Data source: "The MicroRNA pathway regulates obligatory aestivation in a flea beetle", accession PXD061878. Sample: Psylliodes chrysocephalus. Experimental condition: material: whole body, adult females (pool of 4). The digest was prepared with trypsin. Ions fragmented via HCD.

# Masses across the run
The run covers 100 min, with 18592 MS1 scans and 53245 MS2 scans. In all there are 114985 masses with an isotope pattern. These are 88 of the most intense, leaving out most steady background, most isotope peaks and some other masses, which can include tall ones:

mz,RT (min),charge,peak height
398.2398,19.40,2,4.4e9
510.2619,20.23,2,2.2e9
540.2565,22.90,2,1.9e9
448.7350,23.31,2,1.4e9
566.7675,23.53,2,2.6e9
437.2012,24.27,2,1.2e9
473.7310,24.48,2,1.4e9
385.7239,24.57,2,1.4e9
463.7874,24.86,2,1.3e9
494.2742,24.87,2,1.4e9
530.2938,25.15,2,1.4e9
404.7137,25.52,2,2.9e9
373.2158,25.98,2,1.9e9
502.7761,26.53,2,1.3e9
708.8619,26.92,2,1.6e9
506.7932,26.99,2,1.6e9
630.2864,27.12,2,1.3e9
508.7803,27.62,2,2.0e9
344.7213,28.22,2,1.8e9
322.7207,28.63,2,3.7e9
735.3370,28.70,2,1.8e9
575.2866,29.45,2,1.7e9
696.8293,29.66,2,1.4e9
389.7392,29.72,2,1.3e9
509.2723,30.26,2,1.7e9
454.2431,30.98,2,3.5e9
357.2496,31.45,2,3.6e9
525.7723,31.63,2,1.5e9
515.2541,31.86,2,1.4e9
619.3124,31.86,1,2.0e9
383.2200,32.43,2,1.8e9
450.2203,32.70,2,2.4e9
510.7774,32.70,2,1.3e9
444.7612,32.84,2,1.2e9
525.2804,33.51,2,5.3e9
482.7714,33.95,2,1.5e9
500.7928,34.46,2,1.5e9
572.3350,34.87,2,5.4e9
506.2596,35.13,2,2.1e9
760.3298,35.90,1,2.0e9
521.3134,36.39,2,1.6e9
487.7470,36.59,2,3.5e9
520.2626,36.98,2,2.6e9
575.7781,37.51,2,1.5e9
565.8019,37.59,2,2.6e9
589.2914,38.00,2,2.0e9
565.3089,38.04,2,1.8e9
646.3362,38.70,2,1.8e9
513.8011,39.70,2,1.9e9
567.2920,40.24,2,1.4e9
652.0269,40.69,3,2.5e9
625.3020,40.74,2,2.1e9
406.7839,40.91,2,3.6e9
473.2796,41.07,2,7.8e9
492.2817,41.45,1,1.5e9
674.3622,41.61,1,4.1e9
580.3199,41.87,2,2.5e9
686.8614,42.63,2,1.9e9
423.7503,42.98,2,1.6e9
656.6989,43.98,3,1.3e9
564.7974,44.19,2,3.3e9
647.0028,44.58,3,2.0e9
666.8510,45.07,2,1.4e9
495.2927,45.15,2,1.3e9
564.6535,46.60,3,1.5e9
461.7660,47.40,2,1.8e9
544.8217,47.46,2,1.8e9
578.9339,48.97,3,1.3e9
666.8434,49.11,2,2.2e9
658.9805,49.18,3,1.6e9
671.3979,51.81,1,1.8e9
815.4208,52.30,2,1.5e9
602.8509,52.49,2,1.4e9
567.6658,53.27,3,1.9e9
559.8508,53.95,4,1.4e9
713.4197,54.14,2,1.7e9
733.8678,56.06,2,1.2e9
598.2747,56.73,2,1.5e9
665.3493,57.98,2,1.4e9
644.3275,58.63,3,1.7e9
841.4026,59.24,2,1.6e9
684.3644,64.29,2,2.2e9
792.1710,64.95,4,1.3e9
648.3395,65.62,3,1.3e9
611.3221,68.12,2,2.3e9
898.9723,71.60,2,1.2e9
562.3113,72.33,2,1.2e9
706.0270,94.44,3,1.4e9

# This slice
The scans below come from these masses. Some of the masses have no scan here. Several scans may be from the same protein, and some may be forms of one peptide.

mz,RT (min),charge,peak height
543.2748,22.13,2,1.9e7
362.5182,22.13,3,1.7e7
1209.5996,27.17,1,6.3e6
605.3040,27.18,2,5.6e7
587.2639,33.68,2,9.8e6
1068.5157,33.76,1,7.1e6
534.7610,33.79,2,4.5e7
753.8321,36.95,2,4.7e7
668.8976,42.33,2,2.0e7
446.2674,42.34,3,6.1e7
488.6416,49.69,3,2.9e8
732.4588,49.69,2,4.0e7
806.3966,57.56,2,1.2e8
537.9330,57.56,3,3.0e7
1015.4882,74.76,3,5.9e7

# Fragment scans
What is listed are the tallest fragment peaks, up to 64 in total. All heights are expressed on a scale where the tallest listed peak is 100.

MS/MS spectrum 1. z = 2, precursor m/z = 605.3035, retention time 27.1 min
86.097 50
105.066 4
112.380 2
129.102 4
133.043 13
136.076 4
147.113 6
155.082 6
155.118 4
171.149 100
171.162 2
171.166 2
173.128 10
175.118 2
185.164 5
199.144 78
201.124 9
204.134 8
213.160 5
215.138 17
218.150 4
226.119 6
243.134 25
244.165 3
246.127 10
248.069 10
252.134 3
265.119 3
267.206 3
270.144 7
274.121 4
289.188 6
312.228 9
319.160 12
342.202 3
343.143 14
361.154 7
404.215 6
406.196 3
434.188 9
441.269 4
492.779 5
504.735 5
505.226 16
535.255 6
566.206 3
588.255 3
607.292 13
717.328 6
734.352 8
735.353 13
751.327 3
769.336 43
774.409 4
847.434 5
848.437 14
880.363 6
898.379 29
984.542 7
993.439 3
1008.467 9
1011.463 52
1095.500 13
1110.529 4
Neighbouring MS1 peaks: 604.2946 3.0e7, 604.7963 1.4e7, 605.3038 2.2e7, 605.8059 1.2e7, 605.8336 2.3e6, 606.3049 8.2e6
Fragment matches: y(1) +K at 147.11 | y(2) +G at 204.13 | y(3) +D at 319.16 | y(4) +D at 434.19 | y(5) +A at 505.23 | y(7) +YT at 769.34 | y(8) +E at 898.38 | y(9) +L at 1011.46 | y(10) +V at 1110.53 | b(2) +VV at 199.14 | b(3) +L at 312.23 | b(4) +E at 441.27 | y(1)-H2O at 129.10 | y(7)-H2O at 751.33 | y(8)-H2O at 880.36 | a(2) at 171.15 | VL-CO internal at 185.16 | VL internal at 213.16 | LE-CO internal at 215.14 | LE internal at 243.13 | YT internal at 265.12 | VLE internal at 342.20 | LEY internal at 406.20 | imm L/I at 86.10 | imm Y at 136.08
Top candidate: VVLEYTADDGK
Probability correct: 0.99
Other contenders: nothing close
Protein: Isocitrate dehydrogenase [NADP] (PSYICH_LOCUS5210, A0A9P0CM69)
Likely also present: ISC[Carbamidomethyl]LQAMDAAK/2 at m/z 604.29, with b(2) at 201.12 | y(2) at 218.15 | y(3) at 289.19 | b(3) at 361.15 | y(4) at 404.22 | y(5) at 535.26 | y(7) at 734.35 | y(8) at 847.43

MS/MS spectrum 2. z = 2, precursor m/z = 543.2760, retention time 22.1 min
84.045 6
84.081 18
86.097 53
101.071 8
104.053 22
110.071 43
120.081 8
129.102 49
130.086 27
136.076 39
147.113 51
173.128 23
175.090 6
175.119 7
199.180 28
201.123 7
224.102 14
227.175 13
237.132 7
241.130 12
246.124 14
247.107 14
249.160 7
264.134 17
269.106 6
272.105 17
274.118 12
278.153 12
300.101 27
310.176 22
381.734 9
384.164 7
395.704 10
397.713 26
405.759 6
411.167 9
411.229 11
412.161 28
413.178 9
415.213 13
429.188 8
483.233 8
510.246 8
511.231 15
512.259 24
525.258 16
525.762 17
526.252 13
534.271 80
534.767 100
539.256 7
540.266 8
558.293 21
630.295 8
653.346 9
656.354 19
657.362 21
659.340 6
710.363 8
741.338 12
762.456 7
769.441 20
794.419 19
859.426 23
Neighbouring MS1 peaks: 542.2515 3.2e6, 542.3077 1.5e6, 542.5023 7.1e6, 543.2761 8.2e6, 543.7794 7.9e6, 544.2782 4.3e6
Fragment matches: y(1) +K at 147.11 | y(2) +Y at 310.18 | y(4) +FT at 558.29 | y(5) +V at 657.36 | y(6) +H at 794.42 | y(6)(2+) at 397.71 | b(3) +QYH at 429.19 | y(1)-H2O at 129.10 | y(1)-NH3 at 130.09 | b(2)-H2O at 274.12 | b(3)-NH3 at 412.16 | b(4)-H2O at 510.25 | b(4)-NH3 at 511.23 | a(1) at 101.07 | a(2) at 264.13 | parent-H2O(2+) at 534.27 | HV internal at 237.13 | imm Q-NH3 at 84.05 | imm K-NH3 at 84.08 | imm H at 110.07 | imm F at 120.08 | imm Y at 136.08
Top candidate: QYHVFTYK
Probability correct: 0.99
Other contenders: nothing close
Protein: Isocitrate dehydrogenase [NADP] (PSYICH_LOCUS5210, A0A9P0CM69)

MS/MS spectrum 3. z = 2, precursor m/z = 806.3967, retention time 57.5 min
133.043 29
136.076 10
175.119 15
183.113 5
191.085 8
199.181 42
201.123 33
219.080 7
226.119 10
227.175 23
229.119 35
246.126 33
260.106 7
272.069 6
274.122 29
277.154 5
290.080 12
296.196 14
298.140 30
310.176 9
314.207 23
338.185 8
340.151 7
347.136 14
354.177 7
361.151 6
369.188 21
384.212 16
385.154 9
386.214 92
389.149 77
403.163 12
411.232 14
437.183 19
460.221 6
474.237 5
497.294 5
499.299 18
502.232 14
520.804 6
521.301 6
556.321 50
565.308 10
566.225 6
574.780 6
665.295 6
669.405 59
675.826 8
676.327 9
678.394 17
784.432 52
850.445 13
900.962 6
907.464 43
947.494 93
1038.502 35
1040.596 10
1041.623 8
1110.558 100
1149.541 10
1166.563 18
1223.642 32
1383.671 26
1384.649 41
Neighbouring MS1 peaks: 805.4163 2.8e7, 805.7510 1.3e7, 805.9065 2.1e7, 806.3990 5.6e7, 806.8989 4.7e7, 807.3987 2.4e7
Fragment matches: y(1) +R at 175.12 | y(3) +PN at 386.21 | y(4) +L at 499.30 | y(5) +G at 556.32 | y(6) +L at 669.41 | y(7) +D at 784.43 | y(8) +Y at 947.49 | y(9) +Y at 1110.56 | y(10) +L at 1223.64 | y(11) +C[Carbamidomethyl] at 1383.67 | b(2) +VE at 229.12 | b(3) +C[Carbamidomethyl] at 389.15 | b(4) +L at 502.23 | b(5) +Y at 665.30 | y(3)-NH3 at 369.19 | a(2) at 201.12 | a(3) at 361.15 | a(4) at 474.24 | C[Carbamidomethyl]L-CO internal at 246.13 | EC[Carbamidomethyl]-H2O internal at 272.07 | C[Carbamidomethyl]L internal at 274.12 | LY internal at 277.15 | EC[Carbamidomethyl] internal at 290.08 | EC[Carbamidomethyl]L-H2O internal at 385.15 | EC[Carbamidomethyl]L internal at 403.16 | C[Carbamidomethyl]LY internal at 437.18 | EC[Carbamidomethyl]LY internal at 566.23 | imm C(cam) at 133.04 | imm Y at 136.08
Top candidate: VEC[Carbamidomethyl]LYYDLGLPNR
Probability correct: 0.99
Other contenders: nothing close
Protein: Isocitrate dehydrogenase [NADP] (PSYICH_LOCUS5210, A0A9P0CM69)
Likely also present: IISMQMGGDLGAVYR/2 at m/z 805.91, with b(2) at 227.18 | b(3) at 314.21 | y(2) at 338.19 | y(5) at 565.31 | y(6) at 678.39 | y(8) at 850.45 | y(9) at 907.46 | y(10) at 1038.50 | y(11) at 1166.56

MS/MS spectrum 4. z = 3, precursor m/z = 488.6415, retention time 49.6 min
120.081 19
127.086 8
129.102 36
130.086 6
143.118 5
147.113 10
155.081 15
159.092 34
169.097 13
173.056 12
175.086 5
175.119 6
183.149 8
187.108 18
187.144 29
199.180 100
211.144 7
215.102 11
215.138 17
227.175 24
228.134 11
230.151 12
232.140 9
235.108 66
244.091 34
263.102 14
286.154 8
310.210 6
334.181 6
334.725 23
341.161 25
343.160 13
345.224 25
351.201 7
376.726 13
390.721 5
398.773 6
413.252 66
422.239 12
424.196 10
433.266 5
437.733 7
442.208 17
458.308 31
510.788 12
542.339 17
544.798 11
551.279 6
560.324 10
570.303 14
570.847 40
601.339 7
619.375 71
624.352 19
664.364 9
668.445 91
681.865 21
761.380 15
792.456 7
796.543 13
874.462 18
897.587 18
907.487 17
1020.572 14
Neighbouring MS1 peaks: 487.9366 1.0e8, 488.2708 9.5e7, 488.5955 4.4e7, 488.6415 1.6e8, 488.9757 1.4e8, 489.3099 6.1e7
Fragment matches: y(1) +R at 175.12 | y(2) +G at 232.14 | y(3) +I at 345.22 | y(4) +I at 458.31 | y(6) +PI at 668.45 | y(6)(2+) at 334.73 | y(7) +K at 796.54 | y(7)(2+) at 398.77 | y(8) +T at 897.59 | y(9)(2+) +W at 542.34 | y(10)(2+) +G at 570.85 | y(11)(2+) +P at 619.38 | y(11)(3+) at 413.25 | b(2) +LI at 227.18 | a(2) at 199.18 | PG-CO internal at 127.09 | PG internal at 155.08 | IP-CO internal at 183.15 | IP internal at 211.14 | TK internal at 230.15 | PGW internal at 341.16 | PGWT internal at 442.21 | PGWTK internal at 570.30 | imm W at 159.09
Top candidate: LIPGWTKPIIIGR
Probability correct: 0.99
Other contenders: nothing close
Protein: Isocitrate dehydrogenase [NADP] (PSYICH_LOCUS5210, A0A9P0CM69)
Likely also present: VDGAVLDKLEAGFK/3 at m/z 487.94, with y(1) at 147.11 | b(2) at 215.10 | b(4) at 343.16 | y(3) at 351.20 | y(4) at 422.24 | y(5) at 551.28 | y(6) at 664.36 | y(7) at 792.46 | y(8) at 907.49 | y(9) at 1020.57

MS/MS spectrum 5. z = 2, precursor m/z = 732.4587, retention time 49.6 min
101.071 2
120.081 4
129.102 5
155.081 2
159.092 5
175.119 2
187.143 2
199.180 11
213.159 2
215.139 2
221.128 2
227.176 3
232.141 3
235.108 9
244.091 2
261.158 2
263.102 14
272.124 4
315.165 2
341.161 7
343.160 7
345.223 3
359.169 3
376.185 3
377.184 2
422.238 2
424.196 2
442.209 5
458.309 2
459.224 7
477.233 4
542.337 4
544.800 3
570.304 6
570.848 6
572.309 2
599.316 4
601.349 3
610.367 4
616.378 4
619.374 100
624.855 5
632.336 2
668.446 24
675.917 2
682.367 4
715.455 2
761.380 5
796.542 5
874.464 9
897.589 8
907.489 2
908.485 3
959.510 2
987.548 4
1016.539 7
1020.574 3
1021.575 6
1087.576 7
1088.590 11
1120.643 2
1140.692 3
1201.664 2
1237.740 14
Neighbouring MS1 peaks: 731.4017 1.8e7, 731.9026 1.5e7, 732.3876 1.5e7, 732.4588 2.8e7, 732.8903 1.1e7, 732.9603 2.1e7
The same neutral mass as scan 4, at another charge and at about the same time. The peaks in common include scan 4's y(3), y(4), y(6), y(7), y(8), y(9)(2+), y(10)(2+) and y(11)(2+).
Fragment matches: y(1) +R at 175.12 | y(2) +G at 232.14 | y(3) +I at 345.22 | y(4) +I at 458.31 | y(6) +PI at 668.45 | y(7) +K at 796.54 | y(8) +T at 897.59 | y(9)(2+) +W at 542.34 | y(10) +G at 1140.69 | y(10)(2+) at 570.85 | y(11) +P at 1237.74 | y(11)(2+) at 619.37 | y(12)(2+) +I at 675.92 | b(2) +LI at 227.18 | y(11)-H2O(2+) at 610.37 | a(2) at 199.18 | PG internal at 155.08 | PGW internal at 341.16 | PGWT internal at 442.21 | PGWTK internal at 570.30 | imm W at 159.09
Top candidate: LIPGWTKPIIIGR
Probability correct: 0.99
Other contenders: nothing close
Protein: Isocitrate dehydrogenase [NADP] (PSYICH_LOCUS5210, A0A9P0CM69)
Likely also present: DFITILEENKNK/2 at m/z 732.39, with y(2) at 261.16 | b(2) at 263.10 | b(3) at 376.19 | b(4) at 477.23 | y(5) at 632.34 | y(6) at 761.38 | y(7) at 874.46 | y(8) at 987.55 | y(9) at 1088.59

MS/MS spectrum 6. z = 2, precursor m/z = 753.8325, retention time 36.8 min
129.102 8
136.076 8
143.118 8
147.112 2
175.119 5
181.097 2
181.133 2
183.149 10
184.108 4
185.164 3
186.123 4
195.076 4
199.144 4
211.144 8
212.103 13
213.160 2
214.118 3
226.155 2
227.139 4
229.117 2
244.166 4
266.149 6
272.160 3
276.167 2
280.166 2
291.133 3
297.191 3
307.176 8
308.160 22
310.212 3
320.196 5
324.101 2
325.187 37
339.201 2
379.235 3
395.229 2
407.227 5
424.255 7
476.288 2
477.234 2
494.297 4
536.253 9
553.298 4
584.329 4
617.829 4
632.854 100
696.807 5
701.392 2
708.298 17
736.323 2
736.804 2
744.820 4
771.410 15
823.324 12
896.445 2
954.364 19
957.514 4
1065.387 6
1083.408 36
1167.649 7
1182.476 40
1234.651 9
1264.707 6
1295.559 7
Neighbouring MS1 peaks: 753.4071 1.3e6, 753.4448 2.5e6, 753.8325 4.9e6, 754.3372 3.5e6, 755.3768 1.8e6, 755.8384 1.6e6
Fragment matches: y(1) +R at 175.12 | y(2) +T at 276.17 | y(4) +EM at 536.25 | y(6) +GD at 708.30 | y(7) +D at 823.32 | y(8) +M at 954.36 | y(9) +E at 1083.41 | y(10) +V at 1182.48 | y(11) +I at 1295.56 | y(12)(2+) +P at 696.81 | b(2) +NP at 212.10 | b(3) +I at 325.19 | b(4) +V at 424.26 | b(5) +E at 553.30 | b(2)-NH3 at 195.08 | b(3)-H2O at 307.18 | b(3)-NH3 at 308.16 | b(4)-NH3 at 407.23 | a(2) at 184.11 | a(3) at 297.19 | parent-H2O(2+) at 744.82 | PI-CO internal at 183.15 | IV-CO internal at 185.16 | PI internal at 211.14 | IV internal at 213.16 | VE internal at 229.12 | PIV internal at 310.21
Top candidate: NPIVEMDGDEMTR
Probability correct: 0.99
Other contenders: nothing close
Protein: Isocitrate dehydrogenase [NADP] (PSYICH_LOCUS5210, A0A9P0CM69)
Likely also present: KLPPLSVPLGGTGNR/2 at m/z 753.44, with y(8) at 771.41 | y(10) at 957.51 | y(12) at 1167.65 | y(13) at 1264.71

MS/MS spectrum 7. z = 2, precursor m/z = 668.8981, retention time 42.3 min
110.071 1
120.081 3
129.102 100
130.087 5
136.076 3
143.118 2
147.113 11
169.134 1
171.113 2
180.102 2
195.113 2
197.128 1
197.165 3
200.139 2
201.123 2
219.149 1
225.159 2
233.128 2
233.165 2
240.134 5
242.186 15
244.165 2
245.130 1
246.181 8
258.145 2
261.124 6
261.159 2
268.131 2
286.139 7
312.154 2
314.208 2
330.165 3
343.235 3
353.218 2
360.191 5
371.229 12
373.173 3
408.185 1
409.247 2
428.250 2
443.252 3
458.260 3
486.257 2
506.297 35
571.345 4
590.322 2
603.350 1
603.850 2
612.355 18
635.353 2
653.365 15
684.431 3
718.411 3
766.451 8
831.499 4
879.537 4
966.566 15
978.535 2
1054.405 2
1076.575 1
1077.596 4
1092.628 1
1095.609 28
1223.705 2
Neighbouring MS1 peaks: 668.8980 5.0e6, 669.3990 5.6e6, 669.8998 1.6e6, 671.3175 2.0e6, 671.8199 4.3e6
Fragment matches: y(1) +K at 147.11 | y(2) +V at 246.18 | y(3) +Y at 409.25 | y(4) +P at 506.30 | y(5) +F at 653.37 | y(6) +I at 766.45 | y(7) +L at 879.54 | y(8) +S at 966.57 | y(9) +E at 1095.61 | y(10) +K at 1223.71 | y(10)(2+) at 612.36 | b(2) +IK at 242.19 | b(3) +E at 371.23 | b(4) +S at 458.26 | b(5) +L at 571.35 | b(6) +I at 684.43 | b(7) +F at 831.50 | y(1)-H2O at 129.10 | y(1)-NH3 at 130.09 | y(9)-H2O at 1077.60 | y(10)-H2O(2+) at 603.35 | b(2)-NH3 at 225.16 | b(3)-H2O at 353.22 | a(3) at 343.24 | SL internal at 201.12 | PY-CO internal at 233.13 | IF-CO internal at 233.17 | KE-H2O internal at 240.13 | FP internal at 245.13 | KE internal at 258.15 | PY internal at 261.12 | IF internal at 261.16 | ESL-H2O internal at 312.15 | SLI internal at 314.21 | ESL internal at 330.17 | PYV internal at 360.19 | ESLI internal at 443.25 | imm F at 120.08 | imm Y at 136.08
Top candidate: IKESLIFPYVK
Probability correct: 0.99
Other contenders: nothing close
Protein: Isocitrate dehydrogenase [NADP] (PSYICH_LOCUS5210, A0A9P0CM69)

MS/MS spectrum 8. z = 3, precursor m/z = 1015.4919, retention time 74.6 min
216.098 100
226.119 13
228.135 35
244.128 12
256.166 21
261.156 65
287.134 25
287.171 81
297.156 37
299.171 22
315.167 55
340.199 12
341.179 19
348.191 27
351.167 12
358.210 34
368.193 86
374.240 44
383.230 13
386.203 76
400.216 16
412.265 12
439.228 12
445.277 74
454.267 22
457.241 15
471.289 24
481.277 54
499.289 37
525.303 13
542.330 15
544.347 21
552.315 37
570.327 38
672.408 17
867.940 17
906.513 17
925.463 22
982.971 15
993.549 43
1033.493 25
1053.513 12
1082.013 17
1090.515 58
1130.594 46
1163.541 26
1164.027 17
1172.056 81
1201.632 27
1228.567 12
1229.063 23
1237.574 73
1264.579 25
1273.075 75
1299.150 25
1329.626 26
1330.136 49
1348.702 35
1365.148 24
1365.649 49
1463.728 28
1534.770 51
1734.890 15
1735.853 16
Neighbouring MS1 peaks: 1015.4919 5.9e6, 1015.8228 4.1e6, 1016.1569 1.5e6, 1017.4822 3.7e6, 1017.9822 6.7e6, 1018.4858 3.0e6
Fragment matches: y(2) +NK at 261.16 | y(3) +L at 374.24 | y(4) +A at 445.28 | y(5) +V at 544.35 | y(6) +Q at 672.41 | y(8) +SF at 906.51 | y(9) +S at 993.55 | y(10) +H at 1130.59 | y(11) +A at 1201.63 | y(12) +F at 1348.70 | y(13) +D at 1463.73 | y(14) +A at 1534.77 | y(16) +SI at 1734.89 | y(16)(2+) at 867.94 | y(17)(2+) +D at 925.46 | y(18)(2+) +D at 982.97 | y(19)(2+) +T at 1033.49 | y(20)(2+) +N at 1090.52 | y(21)(2+) +Y at 1172.06 | y(22)(2+) +M at 1237.57 | y(23)(2+) +A at 1273.08 | y(24)(2+) +L at 1329.63 | y(25)(2+) +A at 1365.15 | b(3) +SAG at 216.10 | b(4) +V at 315.17 | b(5) +A at 386.20 | b(6) +L at 499.29 | b(7) +A at 570.33 | y(2)-NH3 at 244.13 | y(20)-NH3(2+) at 1082.01 | y(21)-NH3(2+) at 1163.54 | y(22)-H2O(2+) at 1228.57 | y(22)-NH3(2+) at 1229.06 | y(23)-NH3(2+) at 1264.58 | b(4)-H2O at 297.16 | b(5)-H2O at 368.19 | b(6)-H2O at 481.28 | b(7)-H2O at 552.32 | a(4) at 287.17 | a(5) at 358.21 | a(7) at 542.33 | QV internal at 228.14 | ALA internal at 256.17 | QVA internal at 299.17 | y(24)(2+) 13C at 1330.14 | y(25)(2+) 13C at 1365.65
Top candidate: SAGVALAMYNTDDSIADFAHSSFQVALNK isolated at M+1
Probability correct: 0.99
Other contenders: nothing close
Protein: Isocitrate dehydrogenase [NADP] (PSYICH_LOCUS5210, A0A9P0CM69)

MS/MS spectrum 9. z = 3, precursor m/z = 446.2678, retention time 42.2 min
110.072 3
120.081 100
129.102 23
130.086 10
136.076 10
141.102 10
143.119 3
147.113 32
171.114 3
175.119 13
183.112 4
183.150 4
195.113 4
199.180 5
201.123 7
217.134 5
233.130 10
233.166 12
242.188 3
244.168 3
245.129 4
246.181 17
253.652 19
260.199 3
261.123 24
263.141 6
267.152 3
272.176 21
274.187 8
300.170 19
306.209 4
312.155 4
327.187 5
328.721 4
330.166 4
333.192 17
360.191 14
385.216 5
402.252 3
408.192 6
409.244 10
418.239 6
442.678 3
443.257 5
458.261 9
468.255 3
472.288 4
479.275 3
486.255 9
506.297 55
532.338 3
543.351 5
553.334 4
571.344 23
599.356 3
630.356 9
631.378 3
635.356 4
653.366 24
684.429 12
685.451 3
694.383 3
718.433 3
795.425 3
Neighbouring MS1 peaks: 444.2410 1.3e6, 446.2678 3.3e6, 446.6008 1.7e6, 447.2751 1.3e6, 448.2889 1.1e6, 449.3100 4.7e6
Same neutral mass as scan 7, at another charge and at about the same time. Shared peaks include that scan's b(4), b(5), b(6), y(1), y(2), y(3), y(4) and y(5).
Fragment matches: y(1) +K at 147.11 | y(2) +V at 246.18 | y(3) +Y at 409.24 | y(4) +P at 506.30 | y(4)(2+) at 253.65 | y(5) +F at 653.37 | y(5)(2+) at 327.19 | b(2) +IK at 242.19 | b(4) +ES at 458.26 | b(5) +L at 571.34 | b(6) +I at 684.43 | y(1)-H2O at 129.10 | y(1)-NH3 at 130.09 | b(5)-H2O at 553.33 | a(5) at 543.35 | SL-H2O internal at 183.11 | SL internal at 201.12 | FP-CO internal at 217.13 | PY-CO internal at 233.13 | FP internal at 245.13 | PY internal at 261.12 | YV internal at 263.14 | ESL-H2O internal at 312.16 | ESL internal at 330.17 | PYV internal at 360.19 | FPY internal at 408.19 | imm F at 120.08 | imm Y at 136.08
Top candidate: IKESLIFPYVK
Probability correct: 0.99
Other contenders: nothing close
Protein: Isocitrate dehydrogenase [NADP] (PSYICH_LOCUS5210, A0A9P0CM69)

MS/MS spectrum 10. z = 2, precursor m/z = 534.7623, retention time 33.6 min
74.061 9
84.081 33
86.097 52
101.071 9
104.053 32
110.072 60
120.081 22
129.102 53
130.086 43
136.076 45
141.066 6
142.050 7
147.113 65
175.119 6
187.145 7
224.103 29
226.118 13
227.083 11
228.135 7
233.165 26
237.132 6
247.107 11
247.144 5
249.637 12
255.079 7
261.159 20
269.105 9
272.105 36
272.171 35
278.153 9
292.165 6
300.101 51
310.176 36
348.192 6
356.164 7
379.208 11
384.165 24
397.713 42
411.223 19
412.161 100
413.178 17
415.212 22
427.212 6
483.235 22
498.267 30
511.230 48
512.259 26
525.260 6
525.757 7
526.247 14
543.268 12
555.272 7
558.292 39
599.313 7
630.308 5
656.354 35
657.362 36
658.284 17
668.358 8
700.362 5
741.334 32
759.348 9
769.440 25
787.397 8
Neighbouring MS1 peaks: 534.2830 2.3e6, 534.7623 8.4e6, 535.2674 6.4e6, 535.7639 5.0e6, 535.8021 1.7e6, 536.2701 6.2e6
Relative to scan 2, the neutral mass is about 17.03 Da lighter. Recurring here: that scan's y(1), y(2), y(4), y(5) and y(6)(2+). Shifted by that mass: scan 2's b(3) to 412.16.
Fragment matches: y(1) +K at 147.11 | y(2) +Y at 310.18 | y(3) +T at 411.22 | y(4) +F at 558.29 | y(5) +V at 657.36 | y(6)(2+) +H at 397.71 | b(3) +[Gln->pyro-Glu]-QYH at 412.16 | b(4) +V at 511.23 | b(6) +FT at 759.35 | y(1)-H2O at 129.10 | y(1)-NH3 at 130.09 | y(2)-H2O at 292.17 | b(6)-H2O at 741.33 | a(2) at 247.11 | a(3) at 384.17 | a(4) at 483.24 | parent-H2O(2+) at 525.76 | parent-NH3(2+) at 526.25 | VF internal at 247.14 | VFT internal at 348.19 | imm T at 74.06 | imm K-NH3 at 84.08 | imm Q at 101.07 | imm H at 110.07 | imm F at 120.08 | imm Y at 136.08
Top candidate: [Gln->pyro-Glu]-QYHVFTYK
Probability correct: 0.99
Other contenders: nothing close
Protein: Isocitrate dehydrogenase [NADP] (PSYICH_LOCUS5210, A0A9P0CM69)

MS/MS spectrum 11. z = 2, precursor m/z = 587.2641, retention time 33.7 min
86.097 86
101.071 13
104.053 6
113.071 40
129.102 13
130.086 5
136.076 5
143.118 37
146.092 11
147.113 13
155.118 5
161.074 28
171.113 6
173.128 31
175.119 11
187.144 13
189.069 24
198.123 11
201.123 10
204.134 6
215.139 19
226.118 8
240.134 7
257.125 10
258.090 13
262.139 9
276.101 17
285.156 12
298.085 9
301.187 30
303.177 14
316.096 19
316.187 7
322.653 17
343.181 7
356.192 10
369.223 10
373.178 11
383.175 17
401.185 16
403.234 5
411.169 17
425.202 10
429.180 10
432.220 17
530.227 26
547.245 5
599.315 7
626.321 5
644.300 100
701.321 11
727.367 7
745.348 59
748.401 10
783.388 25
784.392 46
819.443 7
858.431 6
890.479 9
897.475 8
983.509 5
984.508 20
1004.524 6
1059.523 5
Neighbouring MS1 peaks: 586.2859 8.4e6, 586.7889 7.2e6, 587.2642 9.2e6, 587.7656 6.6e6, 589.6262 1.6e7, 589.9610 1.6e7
Fragment matches: y(1) +R at 175.12 | y(2) +Q at 303.18 | y(3) +E at 432.22 | y(4) +D at 547.25 | y(5) +P at 644.30 | y(5)(2+) at 322.65 | y(6) +T at 745.35 | y(6)(2+) at 373.18 | y(7) +I at 858.43 | b(3) +C[Pyro-carbamidomethyl]AT at 316.10 | b(4) +I at 429.18 | b(5) +T at 530.23 | b(3)-H2O at 298.09 | b(4)-H2O at 411.17 | a(4) at 401.19 | TIT internal at 316.19 | imm L/I at 86.10 | imm Q at 101.07
Top candidate: C[Pyro-carbamidomethyl]ATITPDEQR
Probability correct: 0.70
Other contenders: another sequence or form [0.30]
Protein: Isocitrate dehydrogenase [NADP] (PSYICH_LOCUS5210, A0A9P0CM69), if the peptide is right

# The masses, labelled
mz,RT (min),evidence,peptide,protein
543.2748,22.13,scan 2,QYHVFTYK,Isocitrate dehydrogenase [NADP] (A0A9P0CM69)
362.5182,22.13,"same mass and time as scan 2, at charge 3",QYHVFTYK,Isocitrate dehydrogenase [NADP] (A0A9P0CM69)
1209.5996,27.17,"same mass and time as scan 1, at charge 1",VVLEYTADDGK,Isocitrate dehydrogenase [NADP] (A0A9P0CM69)
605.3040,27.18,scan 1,VVLEYTADDGK,Isocitrate dehydrogenase [NADP] (A0A9P0CM69)
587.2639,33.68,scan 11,C[Pyro-carbamidomethyl]ATITPDEQR (uncertain),"Isocitrate dehydrogenase [NADP] (A0A9P0CM69), if the peptide is right"
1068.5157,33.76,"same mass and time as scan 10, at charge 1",[Gln->pyro-Glu]-QYHVFTYK,Isocitrate dehydrogenase [NADP] (A0A9P0CM69)
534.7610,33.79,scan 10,[Gln->pyro-Glu]-QYHVFTYK,Isocitrate dehydrogenase [NADP] (A0A9P0CM69)
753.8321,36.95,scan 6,NPIVEMDGDEMTR,Isocitrate dehydrogenase [NADP] (A0A9P0CM69)
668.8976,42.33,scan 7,IKESLIFPYVK,Isocitrate dehydrogenase [NADP] (A0A9P0CM69)
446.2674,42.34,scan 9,IKESLIFPYVK,Isocitrate dehydrogenase [NADP] (A0A9P0CM69)
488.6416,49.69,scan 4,LIPGWTKPIIIGR,Isocitrate dehydrogenase [NADP] (A0A9P0CM69)
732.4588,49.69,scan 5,LIPGWTKPIIIGR,Isocitrate dehydrogenase [NADP] (A0A9P0CM69)
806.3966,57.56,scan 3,VEC[Carbamidomethyl]LYYDLGLPNR,Isocitrate dehydrogenase [NADP] (A0A9P0CM69)
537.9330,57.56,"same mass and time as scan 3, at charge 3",VEC[Carbamidomethyl]LYYDLGLPNR,Isocitrate dehydrogenase [NADP] (A0A9P0CM69)
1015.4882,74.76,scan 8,SAGVALAMYNTDDSIADFAHSSFQVALNK isolated at M+1,Isocitrate dehydrogenase [NADP] (A0A9P0CM69)

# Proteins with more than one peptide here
- Scans 1, 2, 3, 4, 5, 6, 7, 8, 9 and 10: 7 peptides of Isocitrate dehydrogenase [NADP] (PSYICH_LOCUS5210, A0A9P0CM69). These scans cover residues 42-54, 60-83, 154-166, 186-196 and 199-235 of its 441 residues. Scan 11 may belong here too.